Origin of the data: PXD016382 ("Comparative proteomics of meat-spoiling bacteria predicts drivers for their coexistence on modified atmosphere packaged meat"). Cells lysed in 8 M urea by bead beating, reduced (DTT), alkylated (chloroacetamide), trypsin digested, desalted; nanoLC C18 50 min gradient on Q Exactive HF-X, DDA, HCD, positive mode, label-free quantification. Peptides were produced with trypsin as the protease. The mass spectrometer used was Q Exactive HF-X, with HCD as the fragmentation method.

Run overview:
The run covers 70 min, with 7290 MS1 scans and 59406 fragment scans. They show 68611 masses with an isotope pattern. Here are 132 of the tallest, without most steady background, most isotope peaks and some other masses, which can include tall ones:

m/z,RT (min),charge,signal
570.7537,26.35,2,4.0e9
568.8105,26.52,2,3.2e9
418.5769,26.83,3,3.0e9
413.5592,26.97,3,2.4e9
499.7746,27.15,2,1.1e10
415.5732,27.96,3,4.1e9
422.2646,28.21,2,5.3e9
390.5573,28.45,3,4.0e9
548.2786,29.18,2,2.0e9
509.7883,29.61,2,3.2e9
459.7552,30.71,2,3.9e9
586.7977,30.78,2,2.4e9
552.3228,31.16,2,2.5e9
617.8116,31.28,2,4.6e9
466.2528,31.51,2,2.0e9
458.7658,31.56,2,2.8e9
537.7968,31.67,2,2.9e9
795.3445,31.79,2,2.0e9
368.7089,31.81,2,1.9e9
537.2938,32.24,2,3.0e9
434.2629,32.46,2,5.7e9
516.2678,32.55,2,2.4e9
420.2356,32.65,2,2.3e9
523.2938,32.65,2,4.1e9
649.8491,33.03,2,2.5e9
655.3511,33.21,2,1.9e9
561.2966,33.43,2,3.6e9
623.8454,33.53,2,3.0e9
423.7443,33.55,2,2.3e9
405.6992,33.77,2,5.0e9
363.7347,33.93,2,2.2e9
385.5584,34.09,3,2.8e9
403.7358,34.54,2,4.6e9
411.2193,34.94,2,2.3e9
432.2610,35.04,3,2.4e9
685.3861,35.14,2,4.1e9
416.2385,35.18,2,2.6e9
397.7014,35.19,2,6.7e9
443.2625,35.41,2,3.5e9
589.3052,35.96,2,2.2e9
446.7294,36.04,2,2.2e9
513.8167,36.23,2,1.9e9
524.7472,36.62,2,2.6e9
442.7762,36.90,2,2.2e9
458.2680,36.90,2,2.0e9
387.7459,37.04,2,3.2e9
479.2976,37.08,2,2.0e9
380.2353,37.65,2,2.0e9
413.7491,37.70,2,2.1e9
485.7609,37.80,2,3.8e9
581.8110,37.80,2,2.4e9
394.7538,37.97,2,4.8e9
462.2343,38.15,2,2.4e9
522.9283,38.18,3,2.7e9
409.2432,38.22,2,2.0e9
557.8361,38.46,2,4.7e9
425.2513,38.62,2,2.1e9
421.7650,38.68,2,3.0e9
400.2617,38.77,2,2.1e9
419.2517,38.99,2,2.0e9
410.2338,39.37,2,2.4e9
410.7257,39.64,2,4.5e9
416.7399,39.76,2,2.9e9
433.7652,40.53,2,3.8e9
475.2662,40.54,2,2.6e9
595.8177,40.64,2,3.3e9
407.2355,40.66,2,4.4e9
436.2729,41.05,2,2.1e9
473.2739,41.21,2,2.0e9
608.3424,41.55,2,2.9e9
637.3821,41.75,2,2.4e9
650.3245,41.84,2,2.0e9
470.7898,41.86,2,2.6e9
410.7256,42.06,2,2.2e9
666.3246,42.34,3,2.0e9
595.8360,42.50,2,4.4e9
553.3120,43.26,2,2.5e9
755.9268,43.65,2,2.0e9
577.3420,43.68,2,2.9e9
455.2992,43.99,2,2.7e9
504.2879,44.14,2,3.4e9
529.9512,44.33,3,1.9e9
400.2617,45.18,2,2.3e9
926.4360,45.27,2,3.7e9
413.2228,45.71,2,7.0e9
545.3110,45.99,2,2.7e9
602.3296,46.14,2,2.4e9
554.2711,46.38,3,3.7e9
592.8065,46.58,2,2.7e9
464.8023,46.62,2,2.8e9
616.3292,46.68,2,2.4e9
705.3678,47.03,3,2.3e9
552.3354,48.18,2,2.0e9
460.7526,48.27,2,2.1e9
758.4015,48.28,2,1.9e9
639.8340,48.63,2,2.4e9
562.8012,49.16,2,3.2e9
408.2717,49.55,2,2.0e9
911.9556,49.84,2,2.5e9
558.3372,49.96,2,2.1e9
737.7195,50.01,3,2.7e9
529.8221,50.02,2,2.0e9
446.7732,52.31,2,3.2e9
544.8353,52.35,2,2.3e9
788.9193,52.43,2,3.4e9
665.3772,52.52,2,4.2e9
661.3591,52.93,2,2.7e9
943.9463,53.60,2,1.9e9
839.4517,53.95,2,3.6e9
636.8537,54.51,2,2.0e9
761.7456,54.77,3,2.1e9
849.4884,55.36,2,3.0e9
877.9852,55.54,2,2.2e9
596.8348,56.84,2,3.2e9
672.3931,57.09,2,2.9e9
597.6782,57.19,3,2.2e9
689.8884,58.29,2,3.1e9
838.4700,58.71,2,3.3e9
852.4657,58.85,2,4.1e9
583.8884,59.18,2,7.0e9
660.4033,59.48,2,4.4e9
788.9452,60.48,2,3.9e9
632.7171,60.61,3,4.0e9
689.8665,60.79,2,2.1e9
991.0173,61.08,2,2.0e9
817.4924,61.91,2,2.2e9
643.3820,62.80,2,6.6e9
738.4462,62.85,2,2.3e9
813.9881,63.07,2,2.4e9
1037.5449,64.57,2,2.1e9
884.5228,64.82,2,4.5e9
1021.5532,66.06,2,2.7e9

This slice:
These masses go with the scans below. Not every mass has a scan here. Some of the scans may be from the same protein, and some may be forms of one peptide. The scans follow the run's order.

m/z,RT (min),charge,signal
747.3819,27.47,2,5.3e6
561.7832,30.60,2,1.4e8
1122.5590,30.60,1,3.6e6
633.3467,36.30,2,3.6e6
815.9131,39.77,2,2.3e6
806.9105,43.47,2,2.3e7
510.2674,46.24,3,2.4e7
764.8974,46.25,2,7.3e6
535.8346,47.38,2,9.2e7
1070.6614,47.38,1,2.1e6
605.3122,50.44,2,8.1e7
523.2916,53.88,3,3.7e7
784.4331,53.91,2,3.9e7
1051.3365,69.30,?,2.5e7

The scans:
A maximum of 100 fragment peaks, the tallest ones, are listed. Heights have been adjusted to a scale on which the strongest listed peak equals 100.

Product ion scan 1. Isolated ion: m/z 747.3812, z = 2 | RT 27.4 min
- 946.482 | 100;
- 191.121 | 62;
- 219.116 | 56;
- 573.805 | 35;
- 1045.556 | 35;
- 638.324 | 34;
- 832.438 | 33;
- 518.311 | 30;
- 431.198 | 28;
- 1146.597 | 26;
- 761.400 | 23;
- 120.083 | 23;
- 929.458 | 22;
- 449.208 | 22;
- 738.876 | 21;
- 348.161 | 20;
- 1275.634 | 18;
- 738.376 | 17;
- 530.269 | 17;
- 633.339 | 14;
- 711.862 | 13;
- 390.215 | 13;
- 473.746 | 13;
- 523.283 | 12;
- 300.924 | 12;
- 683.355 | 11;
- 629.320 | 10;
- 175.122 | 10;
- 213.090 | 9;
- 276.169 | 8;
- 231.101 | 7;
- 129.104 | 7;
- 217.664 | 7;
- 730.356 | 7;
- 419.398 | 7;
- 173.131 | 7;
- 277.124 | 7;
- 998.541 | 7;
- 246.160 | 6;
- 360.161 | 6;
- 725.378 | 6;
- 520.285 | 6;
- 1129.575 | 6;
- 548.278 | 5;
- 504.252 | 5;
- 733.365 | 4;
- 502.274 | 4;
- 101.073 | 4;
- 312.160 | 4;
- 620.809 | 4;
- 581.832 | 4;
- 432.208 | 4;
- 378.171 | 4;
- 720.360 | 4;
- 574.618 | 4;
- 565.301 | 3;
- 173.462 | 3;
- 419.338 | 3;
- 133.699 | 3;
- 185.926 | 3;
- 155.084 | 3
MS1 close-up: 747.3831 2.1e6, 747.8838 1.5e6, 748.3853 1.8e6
Fragment assignments:
mz,ion
175.122,y1+ +R
276.169,y2+ +T
390.215,y3+ +N
518.311,y4+ +K
633.339,y5+ +D
761.400,y6+ +Q
832.438,y7+ +A
946.482,y8+ +N
473.746,y8++
1045.556,y9+ +V
523.283,y9++
1146.597,y10+ +T
573.805,y10++
1275.634,y11+ +E
638.324,y11++
711.862,y12++ +F
219.116,b2+ +AF
348.161,b3+ +E
449.208,b4+ +T
548.278,b5+ +V
733.365,b7+ +NA
929.458,y8-NH3+
1129.575,y10-NH3+
629.320,y11-H2O++
431.198,b4-H2O+
530.269,b5-H2O+
191.121,a2+
520.285,a5+
738.376,p-H2O++
738.876,p-NH3++
213.090,int ET-H2O
231.101,int ET
277.124,int FE
360.161,int FET-H2O
378.171,int FET
101.073,imm Q
120.083,imm F
Hits: {"AFETVNAQDKNTR": 0.99}
Source protein: Glycosyl transferase family 1 domain-containing protein (CNY62_04685, A0A1D2LXV5)

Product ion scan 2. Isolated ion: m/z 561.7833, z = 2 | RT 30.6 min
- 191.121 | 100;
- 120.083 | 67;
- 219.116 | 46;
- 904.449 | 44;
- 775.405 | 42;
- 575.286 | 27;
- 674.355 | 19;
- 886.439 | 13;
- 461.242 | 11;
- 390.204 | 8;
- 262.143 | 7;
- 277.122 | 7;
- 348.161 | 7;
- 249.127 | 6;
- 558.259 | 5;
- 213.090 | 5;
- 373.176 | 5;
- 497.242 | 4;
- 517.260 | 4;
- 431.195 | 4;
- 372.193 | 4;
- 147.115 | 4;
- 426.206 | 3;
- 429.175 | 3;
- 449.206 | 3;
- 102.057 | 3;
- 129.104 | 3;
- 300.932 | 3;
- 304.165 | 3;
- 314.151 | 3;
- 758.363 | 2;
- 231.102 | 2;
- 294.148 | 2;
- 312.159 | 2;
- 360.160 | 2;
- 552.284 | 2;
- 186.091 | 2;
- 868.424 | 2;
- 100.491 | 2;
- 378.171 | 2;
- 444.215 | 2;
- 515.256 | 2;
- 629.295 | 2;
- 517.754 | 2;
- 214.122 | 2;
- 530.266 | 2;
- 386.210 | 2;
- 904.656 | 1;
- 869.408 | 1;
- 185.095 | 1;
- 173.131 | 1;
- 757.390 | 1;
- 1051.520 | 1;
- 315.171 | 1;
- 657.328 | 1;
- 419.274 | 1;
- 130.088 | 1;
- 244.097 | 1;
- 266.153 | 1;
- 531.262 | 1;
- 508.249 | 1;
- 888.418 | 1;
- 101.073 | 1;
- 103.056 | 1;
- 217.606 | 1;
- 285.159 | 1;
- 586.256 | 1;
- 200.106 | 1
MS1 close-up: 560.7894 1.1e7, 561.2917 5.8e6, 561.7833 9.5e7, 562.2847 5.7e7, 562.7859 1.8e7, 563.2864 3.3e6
Compared with scan 1, the neutral mass is about 371.20 Da lighter. The peaks in common include scan 1's b2+, b3+ and b4+. Shifted by that mass: that scan's y4+ to 147.115 (y1+ here), y5+ to 262.143 (y2+ here), y6+ to 390.204 (y3+ here), y7+ to 461.242 (y4+ here), y8+ to 575.286 (y5+ here).
Fragment assignments:
mz,ion
147.115,y1+ +K
262.143,y2+ +D
390.204,y3+ +Q
461.242,y4+ +A
575.286,y5+ +N
674.355,y6+ +V
775.405,y7+ +T
904.449,y8+ +E
1051.520,y9+ +F
219.116,b2+ +AF
348.161,b3+ +E
449.206,b4+ +T
129.104,y1-H2O+
130.088,y1-NH3+
372.193,y3-H2O+
373.176,y3-NH3+
444.215,y4-NH3+
558.259,y5-NH3+
657.328,y6-NH3+
757.390,y7-H2O+
886.439,y8-H2O+
517.260,y9-H2O++
517.754,y9-NH3++
431.195,b4-H2O+
530.266,b5-H2O+
191.121,a2+
186.091,int NA
200.106,int AQ
213.090,int ET-H2O
214.122,int VN
231.102,int ET
244.097,int QD
249.127,int FE-CO
277.122,int FE
285.159,int VNA
314.151,int NAQ
315.171,int TVN
360.160,int FET-H2O
378.171,int FET
386.210,int TVNA
101.073,imm Q
102.057,imm E
120.083,imm F
Hits: {"AFETVNAQDK": 0.99}
Source protein: Glycosyl transferase family 1 domain-containing protein (CNY62_04685, A0A1D2LXV5)

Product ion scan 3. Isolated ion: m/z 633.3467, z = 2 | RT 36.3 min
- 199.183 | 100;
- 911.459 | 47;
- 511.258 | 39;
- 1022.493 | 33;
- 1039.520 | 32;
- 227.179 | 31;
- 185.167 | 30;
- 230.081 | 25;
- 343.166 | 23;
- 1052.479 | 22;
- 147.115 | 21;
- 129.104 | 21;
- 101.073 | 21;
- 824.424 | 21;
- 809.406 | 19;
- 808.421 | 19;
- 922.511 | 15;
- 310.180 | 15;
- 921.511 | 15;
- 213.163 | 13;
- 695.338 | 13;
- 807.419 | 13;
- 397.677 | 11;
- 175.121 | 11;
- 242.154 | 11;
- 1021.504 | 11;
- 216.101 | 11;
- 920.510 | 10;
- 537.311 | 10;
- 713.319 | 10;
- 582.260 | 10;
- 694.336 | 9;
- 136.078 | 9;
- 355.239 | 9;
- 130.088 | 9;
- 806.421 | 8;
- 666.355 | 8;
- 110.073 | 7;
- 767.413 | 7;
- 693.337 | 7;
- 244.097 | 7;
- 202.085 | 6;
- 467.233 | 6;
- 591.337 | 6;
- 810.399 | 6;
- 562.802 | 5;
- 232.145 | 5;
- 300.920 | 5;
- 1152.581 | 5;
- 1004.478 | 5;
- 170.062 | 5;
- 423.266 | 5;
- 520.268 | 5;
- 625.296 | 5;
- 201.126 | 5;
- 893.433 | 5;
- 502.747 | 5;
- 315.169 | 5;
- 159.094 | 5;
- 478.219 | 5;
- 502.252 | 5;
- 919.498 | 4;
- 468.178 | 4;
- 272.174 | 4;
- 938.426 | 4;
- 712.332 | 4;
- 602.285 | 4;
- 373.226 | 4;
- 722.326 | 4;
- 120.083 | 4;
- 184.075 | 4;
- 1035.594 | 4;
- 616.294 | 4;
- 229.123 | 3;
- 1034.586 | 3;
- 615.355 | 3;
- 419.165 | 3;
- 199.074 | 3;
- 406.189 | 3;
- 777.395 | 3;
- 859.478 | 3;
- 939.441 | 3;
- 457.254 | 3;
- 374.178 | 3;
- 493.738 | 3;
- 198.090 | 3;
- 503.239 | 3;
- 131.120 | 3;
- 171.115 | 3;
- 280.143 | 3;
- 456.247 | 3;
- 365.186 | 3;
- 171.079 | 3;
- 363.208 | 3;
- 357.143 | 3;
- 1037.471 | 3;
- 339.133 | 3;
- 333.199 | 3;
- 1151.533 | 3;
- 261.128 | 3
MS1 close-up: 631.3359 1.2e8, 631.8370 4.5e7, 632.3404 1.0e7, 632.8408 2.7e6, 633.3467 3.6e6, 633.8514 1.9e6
Fragment assignments:
mz,ion
147.115,y1+ +K
310.180,y2+ +Y
423.266,y3+ +L
537.311,y4+ +N
666.355,y5+ +E
824.424,y7+ +GT
911.459,y8+ +S
1039.520,y9+ +Q
520.268,y9++
227.179,b2+ +II
355.239,b3+ +Q
129.104,y1-H2O+
130.088,y1-NH3+
806.421,y7-H2O+
1021.504,y9-H2O+
1022.493,y9-NH3+
511.258,y9-H2O++
199.183,a2+
198.090,int QS-H2O
216.101,int QS
242.154,int IQ
244.097,int EN
101.073,imm Q
136.078,imm Y
Hits: {"IIQSGTENLYK": 0.90}
Source protein: Glycosyl transferase family 1 domain-containing protein (CNY62_04685, A0A1D2LXV5)

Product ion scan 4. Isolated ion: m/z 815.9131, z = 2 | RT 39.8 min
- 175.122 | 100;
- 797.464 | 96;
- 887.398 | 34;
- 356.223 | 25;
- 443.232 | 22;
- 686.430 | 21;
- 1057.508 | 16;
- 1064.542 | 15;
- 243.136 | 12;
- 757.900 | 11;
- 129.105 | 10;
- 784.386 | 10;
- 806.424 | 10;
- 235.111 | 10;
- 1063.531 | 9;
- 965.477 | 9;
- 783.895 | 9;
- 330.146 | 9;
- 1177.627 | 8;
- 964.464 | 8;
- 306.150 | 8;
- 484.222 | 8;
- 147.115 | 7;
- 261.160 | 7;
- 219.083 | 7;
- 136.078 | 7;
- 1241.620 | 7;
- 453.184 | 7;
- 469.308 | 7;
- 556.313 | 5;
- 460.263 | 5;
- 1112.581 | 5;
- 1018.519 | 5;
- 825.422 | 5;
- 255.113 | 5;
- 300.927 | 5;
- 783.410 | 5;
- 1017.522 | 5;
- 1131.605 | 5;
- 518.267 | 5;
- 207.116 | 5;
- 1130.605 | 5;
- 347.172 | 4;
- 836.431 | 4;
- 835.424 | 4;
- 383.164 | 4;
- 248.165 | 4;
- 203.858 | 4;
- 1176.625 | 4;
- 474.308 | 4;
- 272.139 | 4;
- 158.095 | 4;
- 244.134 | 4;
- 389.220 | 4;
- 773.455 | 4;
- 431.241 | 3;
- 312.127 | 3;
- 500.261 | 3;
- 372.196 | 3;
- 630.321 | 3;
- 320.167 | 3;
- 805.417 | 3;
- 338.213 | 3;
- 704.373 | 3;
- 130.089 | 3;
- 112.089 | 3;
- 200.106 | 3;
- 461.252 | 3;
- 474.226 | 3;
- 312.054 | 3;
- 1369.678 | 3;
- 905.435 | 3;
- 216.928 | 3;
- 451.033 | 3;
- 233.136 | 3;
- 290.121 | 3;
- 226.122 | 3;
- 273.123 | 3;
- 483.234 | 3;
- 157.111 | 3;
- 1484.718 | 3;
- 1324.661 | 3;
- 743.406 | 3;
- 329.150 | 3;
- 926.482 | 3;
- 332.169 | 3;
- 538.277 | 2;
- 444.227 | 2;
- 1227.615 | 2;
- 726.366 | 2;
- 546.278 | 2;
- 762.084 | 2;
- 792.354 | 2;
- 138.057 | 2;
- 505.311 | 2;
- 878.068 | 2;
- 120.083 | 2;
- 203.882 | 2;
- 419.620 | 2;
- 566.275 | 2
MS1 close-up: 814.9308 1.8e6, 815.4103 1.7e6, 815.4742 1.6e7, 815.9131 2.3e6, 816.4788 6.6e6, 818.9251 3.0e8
Fragment assignments:
mz,ion
147.115,y1+ +K
248.165,y2+ +T
505.311,y5+ +SGI
835.424,y8+ +NSE
964.464,y9+ +E
1063.531,y10+ +V
1176.625,y11+ +I
235.111,b2+ +YA
306.150,b3+ +A
453.184,b4+ +M[Oxidation]
566.275,b5+ +I
129.105,y1-H2O+
130.089,y1-NH3+
474.226,y9-NH3++
207.116,a2+
538.277,a5+
136.078,imm Y
836.431,y8+ M+1
1064.542,y10+ M+1
1177.627,y11+ M+1
Hits: {"YAAM[Oxidation]IVENSESGITK picked at isotope +2": 0.90}
Source protein: Glycosyl transferase family 1 domain-containing protein (CNY62_04685, A0A1D2LXV5)

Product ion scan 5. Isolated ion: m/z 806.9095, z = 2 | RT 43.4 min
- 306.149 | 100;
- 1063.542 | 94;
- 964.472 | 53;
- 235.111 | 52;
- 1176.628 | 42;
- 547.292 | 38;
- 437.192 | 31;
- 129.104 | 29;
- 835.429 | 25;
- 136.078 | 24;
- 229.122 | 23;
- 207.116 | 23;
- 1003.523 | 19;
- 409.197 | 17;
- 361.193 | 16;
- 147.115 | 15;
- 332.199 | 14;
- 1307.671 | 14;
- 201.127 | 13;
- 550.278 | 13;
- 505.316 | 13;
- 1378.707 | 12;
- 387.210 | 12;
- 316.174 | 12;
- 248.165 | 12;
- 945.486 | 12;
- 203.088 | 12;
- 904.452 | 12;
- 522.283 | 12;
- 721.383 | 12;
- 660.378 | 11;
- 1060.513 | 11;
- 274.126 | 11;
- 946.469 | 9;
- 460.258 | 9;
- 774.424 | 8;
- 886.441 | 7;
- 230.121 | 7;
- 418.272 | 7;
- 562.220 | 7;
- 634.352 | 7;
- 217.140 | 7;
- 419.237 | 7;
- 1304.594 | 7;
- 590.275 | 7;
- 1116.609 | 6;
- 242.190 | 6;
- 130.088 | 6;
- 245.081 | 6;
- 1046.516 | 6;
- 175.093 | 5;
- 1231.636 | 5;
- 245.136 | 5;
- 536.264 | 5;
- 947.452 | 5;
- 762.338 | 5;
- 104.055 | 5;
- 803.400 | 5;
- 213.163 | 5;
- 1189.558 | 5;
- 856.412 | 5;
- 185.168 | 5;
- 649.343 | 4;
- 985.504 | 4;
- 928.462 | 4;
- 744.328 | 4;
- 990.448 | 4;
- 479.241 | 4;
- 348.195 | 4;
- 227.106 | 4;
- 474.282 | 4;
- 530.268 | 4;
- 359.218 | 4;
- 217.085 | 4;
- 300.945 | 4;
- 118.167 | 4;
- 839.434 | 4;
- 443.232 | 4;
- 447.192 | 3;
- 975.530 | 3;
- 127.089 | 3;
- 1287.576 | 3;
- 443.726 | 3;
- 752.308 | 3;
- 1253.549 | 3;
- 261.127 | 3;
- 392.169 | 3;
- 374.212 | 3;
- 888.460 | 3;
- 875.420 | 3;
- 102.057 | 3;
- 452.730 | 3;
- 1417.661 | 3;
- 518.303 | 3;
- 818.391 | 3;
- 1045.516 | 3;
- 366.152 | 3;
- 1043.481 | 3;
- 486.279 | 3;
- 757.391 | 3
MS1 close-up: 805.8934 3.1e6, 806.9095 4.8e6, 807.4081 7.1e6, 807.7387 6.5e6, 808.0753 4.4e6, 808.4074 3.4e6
Fragment assignments:
mz,ion
147.115,y1+ +K
248.165,y2+ +T
418.272,y4+ +GI
634.352,y6+ +ES
721.383,y7+ +S
361.193,y7++
835.429,y8+ +N
964.472,y9+ +E
1063.542,y10+ +V
1176.628,y11+ +I
1307.671,y12+ +M
1378.707,y13+ +A
235.111,b2+ +YA
306.149,b3+ +A
437.192,b4+ +M
550.278,b5+ +I
649.343,b6+ +V
129.104,y1-H2O+
130.088,y1-NH3+
946.469,y9-H2O+
947.452,y9-NH3+
1046.516,y10-NH3+
207.116,a2+
409.197,a4+
522.283,a5+
175.093,int AM-CO
185.168,int IV-CO
201.127,int VE-CO
203.088,int AM
213.163,int IV
217.085,int SE
217.140,int MI-CO
229.122,int VE
245.136,int MI
274.126,int AAM
316.174,int AMI
387.210,int AAMI
102.057,imm E
104.055,imm M
136.078,imm Y
Hits: {"YAAMIVENSESGITK": 0.99}
Source protein: Glycosyl transferase family 1 domain-containing protein (CNY62_04685, A0A1D2LXV5)
Further peaks fit a co-eluting peptide: KLPEGYDTVLDEDGNNISQGQK, charge 3, m/z 807.41; its peaks: b2+ 242.190, y3+ 332.199, y4+ 460.258, y5+ 547.292, y6+ 660.378, y7+ 774.424, b7+ 803.400, b8+ 904.452, y9+ 945.486, b9+ 1003.523, y10+ 1060.513, b10+ 1116.609, y11+ 1189.558, b11+ 1231.636, y12+ 1304.594

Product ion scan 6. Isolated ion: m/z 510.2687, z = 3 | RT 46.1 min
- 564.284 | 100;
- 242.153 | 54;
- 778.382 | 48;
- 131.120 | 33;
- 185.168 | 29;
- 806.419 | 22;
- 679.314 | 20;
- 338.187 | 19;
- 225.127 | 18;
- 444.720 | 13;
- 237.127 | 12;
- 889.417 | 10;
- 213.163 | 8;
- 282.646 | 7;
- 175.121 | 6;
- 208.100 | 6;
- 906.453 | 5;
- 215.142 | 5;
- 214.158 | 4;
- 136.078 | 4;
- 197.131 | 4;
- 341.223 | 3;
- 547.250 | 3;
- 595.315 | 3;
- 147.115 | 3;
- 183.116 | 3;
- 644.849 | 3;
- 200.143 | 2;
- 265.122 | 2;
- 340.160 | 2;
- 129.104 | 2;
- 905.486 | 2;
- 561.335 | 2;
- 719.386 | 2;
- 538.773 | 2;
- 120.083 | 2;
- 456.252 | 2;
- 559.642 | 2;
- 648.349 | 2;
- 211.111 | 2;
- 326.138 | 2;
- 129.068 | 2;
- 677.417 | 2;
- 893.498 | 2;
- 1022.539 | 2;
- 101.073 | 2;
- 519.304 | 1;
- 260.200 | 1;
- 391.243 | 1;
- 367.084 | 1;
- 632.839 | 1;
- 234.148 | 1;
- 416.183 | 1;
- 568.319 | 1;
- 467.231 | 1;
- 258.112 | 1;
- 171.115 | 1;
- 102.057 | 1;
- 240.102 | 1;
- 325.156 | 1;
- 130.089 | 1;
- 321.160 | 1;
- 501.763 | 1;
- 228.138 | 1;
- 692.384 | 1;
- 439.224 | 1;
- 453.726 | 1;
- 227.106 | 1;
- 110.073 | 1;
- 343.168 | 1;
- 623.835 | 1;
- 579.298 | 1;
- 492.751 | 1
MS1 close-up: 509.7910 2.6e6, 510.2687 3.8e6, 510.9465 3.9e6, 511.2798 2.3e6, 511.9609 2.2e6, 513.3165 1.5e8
Fragment assignments:
mz,ion
175.121,y1+ +R
677.417,y6+
893.498,y8+ +DT
1022.539,y9+ +E
568.319,y10++ +L
632.839,y11++ +E
265.122,b2+ +TY
623.835,y11-H2O++
237.127,a2+
102.057,imm E
120.083,imm F
136.078,imm Y
Hits: {"TYELEDTIGGFKR": 0.90}
Source protein: 16S rRNA (Guanine(966)-N(2))-methyltransferase RsmD (rsmD, A0A1D2KPV4)

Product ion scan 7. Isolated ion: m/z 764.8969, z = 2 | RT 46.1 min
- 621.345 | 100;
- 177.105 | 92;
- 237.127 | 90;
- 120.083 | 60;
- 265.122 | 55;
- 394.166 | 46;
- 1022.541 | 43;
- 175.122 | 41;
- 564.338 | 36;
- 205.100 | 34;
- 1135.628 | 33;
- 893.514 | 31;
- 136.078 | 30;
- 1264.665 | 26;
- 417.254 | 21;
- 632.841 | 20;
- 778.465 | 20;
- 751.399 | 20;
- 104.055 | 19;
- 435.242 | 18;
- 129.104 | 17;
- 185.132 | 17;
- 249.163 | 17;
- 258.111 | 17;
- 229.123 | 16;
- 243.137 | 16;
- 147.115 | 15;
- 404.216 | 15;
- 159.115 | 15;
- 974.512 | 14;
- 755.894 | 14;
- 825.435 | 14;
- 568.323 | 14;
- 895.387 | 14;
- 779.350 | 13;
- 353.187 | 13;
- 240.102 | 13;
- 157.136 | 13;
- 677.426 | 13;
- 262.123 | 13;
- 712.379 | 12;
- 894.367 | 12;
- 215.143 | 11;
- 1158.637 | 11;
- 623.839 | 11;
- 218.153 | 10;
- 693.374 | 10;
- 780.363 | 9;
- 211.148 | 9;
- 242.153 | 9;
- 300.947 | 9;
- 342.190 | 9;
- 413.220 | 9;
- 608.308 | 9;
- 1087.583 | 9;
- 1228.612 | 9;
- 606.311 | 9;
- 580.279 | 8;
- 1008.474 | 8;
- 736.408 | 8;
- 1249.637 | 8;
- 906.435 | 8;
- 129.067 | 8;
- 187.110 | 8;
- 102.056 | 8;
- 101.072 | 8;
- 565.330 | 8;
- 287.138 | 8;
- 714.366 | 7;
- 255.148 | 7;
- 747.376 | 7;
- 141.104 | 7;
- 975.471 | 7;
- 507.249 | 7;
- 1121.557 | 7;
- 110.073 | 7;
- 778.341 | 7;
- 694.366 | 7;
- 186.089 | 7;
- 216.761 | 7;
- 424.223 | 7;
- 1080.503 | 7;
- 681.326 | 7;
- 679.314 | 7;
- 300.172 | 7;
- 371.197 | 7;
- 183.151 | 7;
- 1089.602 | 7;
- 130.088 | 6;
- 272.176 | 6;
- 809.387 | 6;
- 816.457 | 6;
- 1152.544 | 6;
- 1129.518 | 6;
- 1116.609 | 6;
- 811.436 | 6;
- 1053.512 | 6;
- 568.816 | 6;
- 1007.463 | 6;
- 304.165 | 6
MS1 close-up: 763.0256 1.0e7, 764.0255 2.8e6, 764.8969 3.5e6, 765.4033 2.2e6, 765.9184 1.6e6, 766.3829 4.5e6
Same neutral mass as scan 6, in a different charge state and at about the same time. The peaks in common include scan 6's b2+, y1+, y6+, y9+, y10++ and y11++.
Fragment assignments:
mz,ion
175.122,y1+ +R
564.338,y5+
677.426,y6+ +I
778.465,y7+ +T
1022.541,y9+ +ED
1135.628,y10+ +L
568.323,y10++
1264.665,y11+ +E
632.841,y11++
714.366,y12++ +Y
265.122,b2+ +TY
394.166,b3+ +E
507.249,b4+ +L
623.839,y11-H2O++
237.127,a2+
755.894,p-H2O++
262.123,int GGF
102.056,imm E
120.083,imm F
136.078,imm Y
Hits: {"TYELEDTIGGFKR": 0.99}
Source protein: 16S rRNA (Guanine(966)-N(2))-methyltransferase RsmD (rsmD, A0A1D2KPV4)

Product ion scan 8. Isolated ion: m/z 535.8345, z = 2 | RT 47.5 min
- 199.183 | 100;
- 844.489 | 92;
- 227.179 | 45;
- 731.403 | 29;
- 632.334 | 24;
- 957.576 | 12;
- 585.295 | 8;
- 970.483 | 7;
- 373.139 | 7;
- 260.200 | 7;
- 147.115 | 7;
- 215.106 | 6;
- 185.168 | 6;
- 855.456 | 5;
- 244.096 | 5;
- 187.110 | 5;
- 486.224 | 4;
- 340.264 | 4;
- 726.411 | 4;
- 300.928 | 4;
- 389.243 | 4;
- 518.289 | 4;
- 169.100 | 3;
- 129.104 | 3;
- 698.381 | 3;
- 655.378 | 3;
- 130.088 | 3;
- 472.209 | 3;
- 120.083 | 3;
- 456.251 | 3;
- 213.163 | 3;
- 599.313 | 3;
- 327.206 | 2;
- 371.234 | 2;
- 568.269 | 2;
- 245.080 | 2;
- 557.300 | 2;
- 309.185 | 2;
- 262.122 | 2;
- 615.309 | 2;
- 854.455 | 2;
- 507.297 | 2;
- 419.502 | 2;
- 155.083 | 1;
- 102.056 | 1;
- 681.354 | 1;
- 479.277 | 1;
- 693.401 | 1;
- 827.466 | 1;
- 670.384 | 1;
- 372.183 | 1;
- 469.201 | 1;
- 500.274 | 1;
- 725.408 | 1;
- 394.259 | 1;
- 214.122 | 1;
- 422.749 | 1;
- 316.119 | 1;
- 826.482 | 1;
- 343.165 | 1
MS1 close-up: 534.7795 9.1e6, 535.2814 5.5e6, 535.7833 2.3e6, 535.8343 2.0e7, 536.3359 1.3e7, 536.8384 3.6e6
Fragment assignments:
mz,ion
147.115,y1+ +K
260.200,y2+ +L
389.243,y3+ +E
518.289,y4+ +E
632.334,y5+ +N
731.403,y6+ +V
844.489,y7+ +L
422.749,y7++
957.576,y8+ +I
227.179,b2+ +II
340.264,b3+ +L
129.104,y1-H2O+
130.088,y1-NH3+
371.234,y3-H2O+
500.274,y4-H2O+
615.309,y5-NH3+
826.482,y7-H2O+
827.466,y7-NH3+
199.183,a2+
185.168,int LV-CO
213.163,int LV
214.122,int VN
244.096,int NE
327.206,int LVN
343.165,int VNE
372.183,int EEL
373.139,int NEE
456.251,int LVNE
472.209,int VNEE
486.224,int NEEL
102.056,imm E
Hits: {"IILVNEELK": 0.99}
Source protein: Glycosyl transferase family 1 domain-containing protein (CNY62_04685, A0A1D2LXV5)

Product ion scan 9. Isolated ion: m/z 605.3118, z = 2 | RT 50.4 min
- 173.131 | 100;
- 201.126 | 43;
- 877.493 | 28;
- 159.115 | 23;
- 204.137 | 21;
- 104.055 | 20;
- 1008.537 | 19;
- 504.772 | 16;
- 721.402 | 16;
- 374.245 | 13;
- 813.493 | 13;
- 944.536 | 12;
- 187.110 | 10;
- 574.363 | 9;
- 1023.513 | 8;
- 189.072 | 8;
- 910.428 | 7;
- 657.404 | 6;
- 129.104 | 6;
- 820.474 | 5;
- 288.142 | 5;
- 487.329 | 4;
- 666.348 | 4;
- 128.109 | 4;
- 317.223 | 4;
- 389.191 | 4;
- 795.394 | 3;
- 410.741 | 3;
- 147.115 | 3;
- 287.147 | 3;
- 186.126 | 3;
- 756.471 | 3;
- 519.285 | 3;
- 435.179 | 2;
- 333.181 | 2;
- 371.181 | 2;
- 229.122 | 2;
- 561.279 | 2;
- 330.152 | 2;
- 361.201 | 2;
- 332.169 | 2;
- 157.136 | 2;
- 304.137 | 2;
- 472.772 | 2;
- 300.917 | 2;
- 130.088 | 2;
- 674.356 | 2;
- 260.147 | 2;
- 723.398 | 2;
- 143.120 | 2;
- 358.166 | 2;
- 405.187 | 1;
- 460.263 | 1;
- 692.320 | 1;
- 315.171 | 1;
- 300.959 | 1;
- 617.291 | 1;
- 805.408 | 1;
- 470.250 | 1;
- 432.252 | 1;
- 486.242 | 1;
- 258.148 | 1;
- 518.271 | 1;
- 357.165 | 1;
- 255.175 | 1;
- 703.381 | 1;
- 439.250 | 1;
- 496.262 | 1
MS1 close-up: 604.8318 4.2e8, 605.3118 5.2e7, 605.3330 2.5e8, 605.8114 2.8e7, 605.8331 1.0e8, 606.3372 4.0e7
Fragment assignments:
mz,ion
147.115,y1+ +K
204.137,y2+ +G
333.181,y3+ +E
432.252,y4+ +V
519.285,y5+ +S
260.147,y5++
795.394,y7+ +EF
910.428,y8+ +D
1023.513,y9+ +L
187.110,b2+ +SV
129.104,y1-H2O+
130.088,y1-NH3+
186.126,y2-H2O+
315.171,y3-H2O+
159.115,a2+
Hits: {"SVLDEFSVEGK": 0.99}
Source protein: Glycosyl transferase family 1 domain-containing protein (CNY62_04685, A0A1D2LXV5)
Further peaks fit a co-eluting peptide: SIMGVM[Oxidation]SLGIGK, charge 2, m/z 604.83; its peaks: b2+ 201.126, y3+ 317.223, b3+ 332.169, y4+ 374.245, b4+ 389.191, y5+ 487.329, y6+ 574.363, y7+ 721.402, y8+ 820.474, y9+ 877.493, y10+ 1008.537

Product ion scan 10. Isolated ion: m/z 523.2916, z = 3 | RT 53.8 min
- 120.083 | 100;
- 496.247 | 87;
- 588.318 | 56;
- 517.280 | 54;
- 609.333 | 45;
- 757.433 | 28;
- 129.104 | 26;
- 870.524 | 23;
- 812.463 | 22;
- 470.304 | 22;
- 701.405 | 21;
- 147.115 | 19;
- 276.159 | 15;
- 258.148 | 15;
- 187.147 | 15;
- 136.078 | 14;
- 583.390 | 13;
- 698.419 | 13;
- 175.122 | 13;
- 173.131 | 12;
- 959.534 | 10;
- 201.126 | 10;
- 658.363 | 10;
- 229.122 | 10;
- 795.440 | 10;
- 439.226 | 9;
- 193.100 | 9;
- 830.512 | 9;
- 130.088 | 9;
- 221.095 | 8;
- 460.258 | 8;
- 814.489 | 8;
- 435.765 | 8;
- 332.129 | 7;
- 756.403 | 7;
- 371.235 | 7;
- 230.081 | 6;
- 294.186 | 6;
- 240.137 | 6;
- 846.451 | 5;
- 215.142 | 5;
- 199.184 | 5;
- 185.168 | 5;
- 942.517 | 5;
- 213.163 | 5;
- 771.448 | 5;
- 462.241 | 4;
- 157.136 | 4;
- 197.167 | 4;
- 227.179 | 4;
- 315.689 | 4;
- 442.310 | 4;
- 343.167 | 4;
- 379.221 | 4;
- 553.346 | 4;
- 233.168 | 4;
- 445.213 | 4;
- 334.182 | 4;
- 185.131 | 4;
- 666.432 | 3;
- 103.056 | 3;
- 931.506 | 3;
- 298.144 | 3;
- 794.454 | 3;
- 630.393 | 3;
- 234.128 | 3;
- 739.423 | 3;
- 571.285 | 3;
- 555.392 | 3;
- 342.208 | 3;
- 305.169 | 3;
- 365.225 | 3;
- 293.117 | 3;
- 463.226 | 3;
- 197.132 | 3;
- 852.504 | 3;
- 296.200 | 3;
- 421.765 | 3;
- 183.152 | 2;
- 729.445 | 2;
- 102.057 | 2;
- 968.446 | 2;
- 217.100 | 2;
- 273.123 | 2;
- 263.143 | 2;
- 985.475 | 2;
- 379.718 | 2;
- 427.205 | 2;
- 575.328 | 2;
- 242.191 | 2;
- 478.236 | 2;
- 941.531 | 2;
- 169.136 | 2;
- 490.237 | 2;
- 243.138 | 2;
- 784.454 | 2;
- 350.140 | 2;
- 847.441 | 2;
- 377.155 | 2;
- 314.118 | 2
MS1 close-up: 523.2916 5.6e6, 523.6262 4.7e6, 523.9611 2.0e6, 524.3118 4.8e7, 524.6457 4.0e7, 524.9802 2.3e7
Fragment assignments:
mz,ion
147.115,y1+ +K
276.159,y2+ +E
439.226,y3+ +Y
496.247,y4+ +G
609.333,y5+ +L
305.169,y5++
756.403,y6+ +F
985.475,y8+ +DN
242.191,b2+ +KI
371.235,b3+ +E
470.304,b4+ +V
583.390,b5+ +L
698.419,b6+ +D
812.463,b7+ +N
959.534,b8+ +F
129.104,y1-H2O+
130.088,y1-NH3+
258.148,y2-H2O+
478.236,y4-H2O+
968.446,y8-NH3+
794.454,b7-H2O+
795.440,b7-NH3+
941.531,b8-H2O+
442.310,a4+
555.392,a5+
185.168,int VL-CO
193.100,int GY-CO
201.126,int EV-CO
213.163,int VL
215.142,int IE-CO
221.095,int GY
229.122,int EV
230.081,int DN
243.138,int IE
293.117,int YE
332.129,int GYE-H2O
334.182,int LGY
342.208,int IEV
343.167,int LDN
350.140,int GYE
463.226,int LGYE
490.237,int LDNF
102.057,imm E
120.083,imm F
136.078,imm Y
Hits: {"KIEVLDNFLGYEK": 0.99}
Source protein: Glycosyl transferase family 1 domain-containing protein (CNY62_04685, A0A1D2LXV5)

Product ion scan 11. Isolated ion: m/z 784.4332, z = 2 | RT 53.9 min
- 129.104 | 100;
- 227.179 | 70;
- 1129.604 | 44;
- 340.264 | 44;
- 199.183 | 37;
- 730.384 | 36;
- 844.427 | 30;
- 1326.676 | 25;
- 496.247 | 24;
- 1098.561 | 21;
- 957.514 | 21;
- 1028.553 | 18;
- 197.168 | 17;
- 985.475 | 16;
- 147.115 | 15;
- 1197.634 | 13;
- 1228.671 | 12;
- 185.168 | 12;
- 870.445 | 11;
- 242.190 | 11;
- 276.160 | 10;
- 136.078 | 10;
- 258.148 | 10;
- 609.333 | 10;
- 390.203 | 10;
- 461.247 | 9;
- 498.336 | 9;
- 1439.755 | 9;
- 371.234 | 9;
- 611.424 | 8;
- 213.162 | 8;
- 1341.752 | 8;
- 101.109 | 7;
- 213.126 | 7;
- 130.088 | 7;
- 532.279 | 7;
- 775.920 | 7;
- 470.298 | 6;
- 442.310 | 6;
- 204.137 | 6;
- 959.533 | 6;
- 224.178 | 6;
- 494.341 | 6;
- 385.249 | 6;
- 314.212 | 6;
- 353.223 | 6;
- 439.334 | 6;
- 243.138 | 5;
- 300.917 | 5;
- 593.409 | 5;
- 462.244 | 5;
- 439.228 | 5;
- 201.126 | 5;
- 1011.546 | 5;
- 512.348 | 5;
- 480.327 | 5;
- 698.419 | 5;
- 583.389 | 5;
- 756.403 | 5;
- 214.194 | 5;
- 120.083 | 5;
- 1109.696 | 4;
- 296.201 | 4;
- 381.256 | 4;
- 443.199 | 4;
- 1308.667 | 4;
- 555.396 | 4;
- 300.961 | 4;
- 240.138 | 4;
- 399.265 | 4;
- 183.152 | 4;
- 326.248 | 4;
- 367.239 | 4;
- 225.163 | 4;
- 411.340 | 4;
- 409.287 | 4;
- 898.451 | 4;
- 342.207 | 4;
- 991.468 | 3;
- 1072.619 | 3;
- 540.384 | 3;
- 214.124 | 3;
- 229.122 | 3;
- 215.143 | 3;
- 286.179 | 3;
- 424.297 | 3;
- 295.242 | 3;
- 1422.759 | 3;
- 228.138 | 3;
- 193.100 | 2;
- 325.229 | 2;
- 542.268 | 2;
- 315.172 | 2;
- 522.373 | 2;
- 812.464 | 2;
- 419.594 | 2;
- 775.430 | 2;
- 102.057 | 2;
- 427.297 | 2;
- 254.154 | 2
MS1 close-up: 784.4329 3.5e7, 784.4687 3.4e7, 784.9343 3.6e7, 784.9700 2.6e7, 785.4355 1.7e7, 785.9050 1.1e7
Same neutral mass as scan 10, in a different charge state and at about the same time. Recurring here: scan 10's b8+, y1+, y2+, y3+, y4+, y5+, y6+ and y8+.
Fragment assignments:
mz,ion
147.115,y1+ +K
276.160,y2+ +E
439.228,y3+ +Y
496.247,y4+ +G
609.333,y5+ +L
756.403,y6+ +F
870.445,y7+ +N
985.475,y8+ +D
1098.561,y9+ +L
1197.634,y10+ +V
1326.676,y11+ +E
1439.755,y12+ +I
242.190,b2+ +KI
371.234,b3+ +E
583.389,b5+ +VL
698.419,b6+ +D
812.464,b7+ +N
959.533,b8+ +F
1072.619,b9+ +L
129.104,y1-H2O+
130.088,y1-NH3+
258.148,y2-H2O+
1308.667,y11-H2O+
224.178,b2-H2O+
225.163,b2-NH3+
353.223,b3-H2O+
101.109,a1+
214.194,a2+
555.396,a5+
775.430,p-H2O++
775.920,p-NH3++
342.207,int IEV
102.057,imm E
120.083,imm F
136.078,imm Y
Hits: {"KIEVLDNFLGYEK": 0.99}
Source protein: Glycosyl transferase family 1 domain-containing protein (CNY62_04685, A0A1D2LXV5)
Further peaks fit a co-eluting peptide: LILVTAINPTAAGEGK, charge 2, m/z 784.47; its peaks: y2+ 204.137, b2+ 227.179, b3+ 340.264, y4+ 390.203, b4+ 439.334, y6+ 532.279, b5+ 540.384, b6+ 611.424, y8+ 730.384, y9+ 844.427, y10+ 957.514, y11+ 1028.553, y12+ 1129.604, y13+ 1228.671, y14+ 1341.752

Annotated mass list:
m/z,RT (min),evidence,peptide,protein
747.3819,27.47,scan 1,AFETVNAQDKNTR,Glycosyl transferase family 1 domain-containing protein (A0A1D2LXV5)
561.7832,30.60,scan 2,AFETVNAQDK,Glycosyl transferase family 1 domain-containing protein (A0A1D2LXV5)
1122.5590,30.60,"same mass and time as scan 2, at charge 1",AFETVNAQDK,Glycosyl transferase family 1 domain-containing protein (A0A1D2LXV5)
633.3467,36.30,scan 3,IIQSGTENLYK,Glycosyl transferase family 1 domain-containing protein (A0A1D2LXV5)
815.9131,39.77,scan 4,YAAM[Oxidation]IVENSESGITK picked at isotope +2,Glycosyl transferase family 1 domain-containing protein (A0A1D2LXV5)
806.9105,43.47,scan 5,YAAMIVENSESGITK,Glycosyl transferase family 1 domain-containing protein (A0A1D2LXV5)
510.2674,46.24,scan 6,TYELEDTIGGFKR,rsmD
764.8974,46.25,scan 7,TYELEDTIGGFKR,rsmD
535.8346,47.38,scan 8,IILVNEELK,Glycosyl transferase family 1 domain-containing protein (A0A1D2LXV5)
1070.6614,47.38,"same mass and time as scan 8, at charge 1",IILVNEELK,Glycosyl transferase family 1 domain-containing protein (A0A1D2LXV5)
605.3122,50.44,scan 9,SVLDEFSVEGK,Glycosyl transferase family 1 domain-containing protein (A0A1D2LXV5)
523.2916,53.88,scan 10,KIEVLDNFLGYEK,Glycosyl transferase family 1 domain-containing protein (A0A1D2LXV5)
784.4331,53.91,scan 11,KIEVLDNFLGYEK,Glycosyl transferase family 1 domain-containing protein (A0A1D2LXV5)
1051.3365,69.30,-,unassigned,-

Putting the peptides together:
- Scans 1, 2, 3, 4, 5, 8, 9, 10 and 11: 7 peptides of Glycosyl transferase family 1 domain-containing protein (CNY62_04685, A0A1D2LXV5). These scans cover residues 570-578, 590-613, 741-753 and 832-857 of its 891 residues.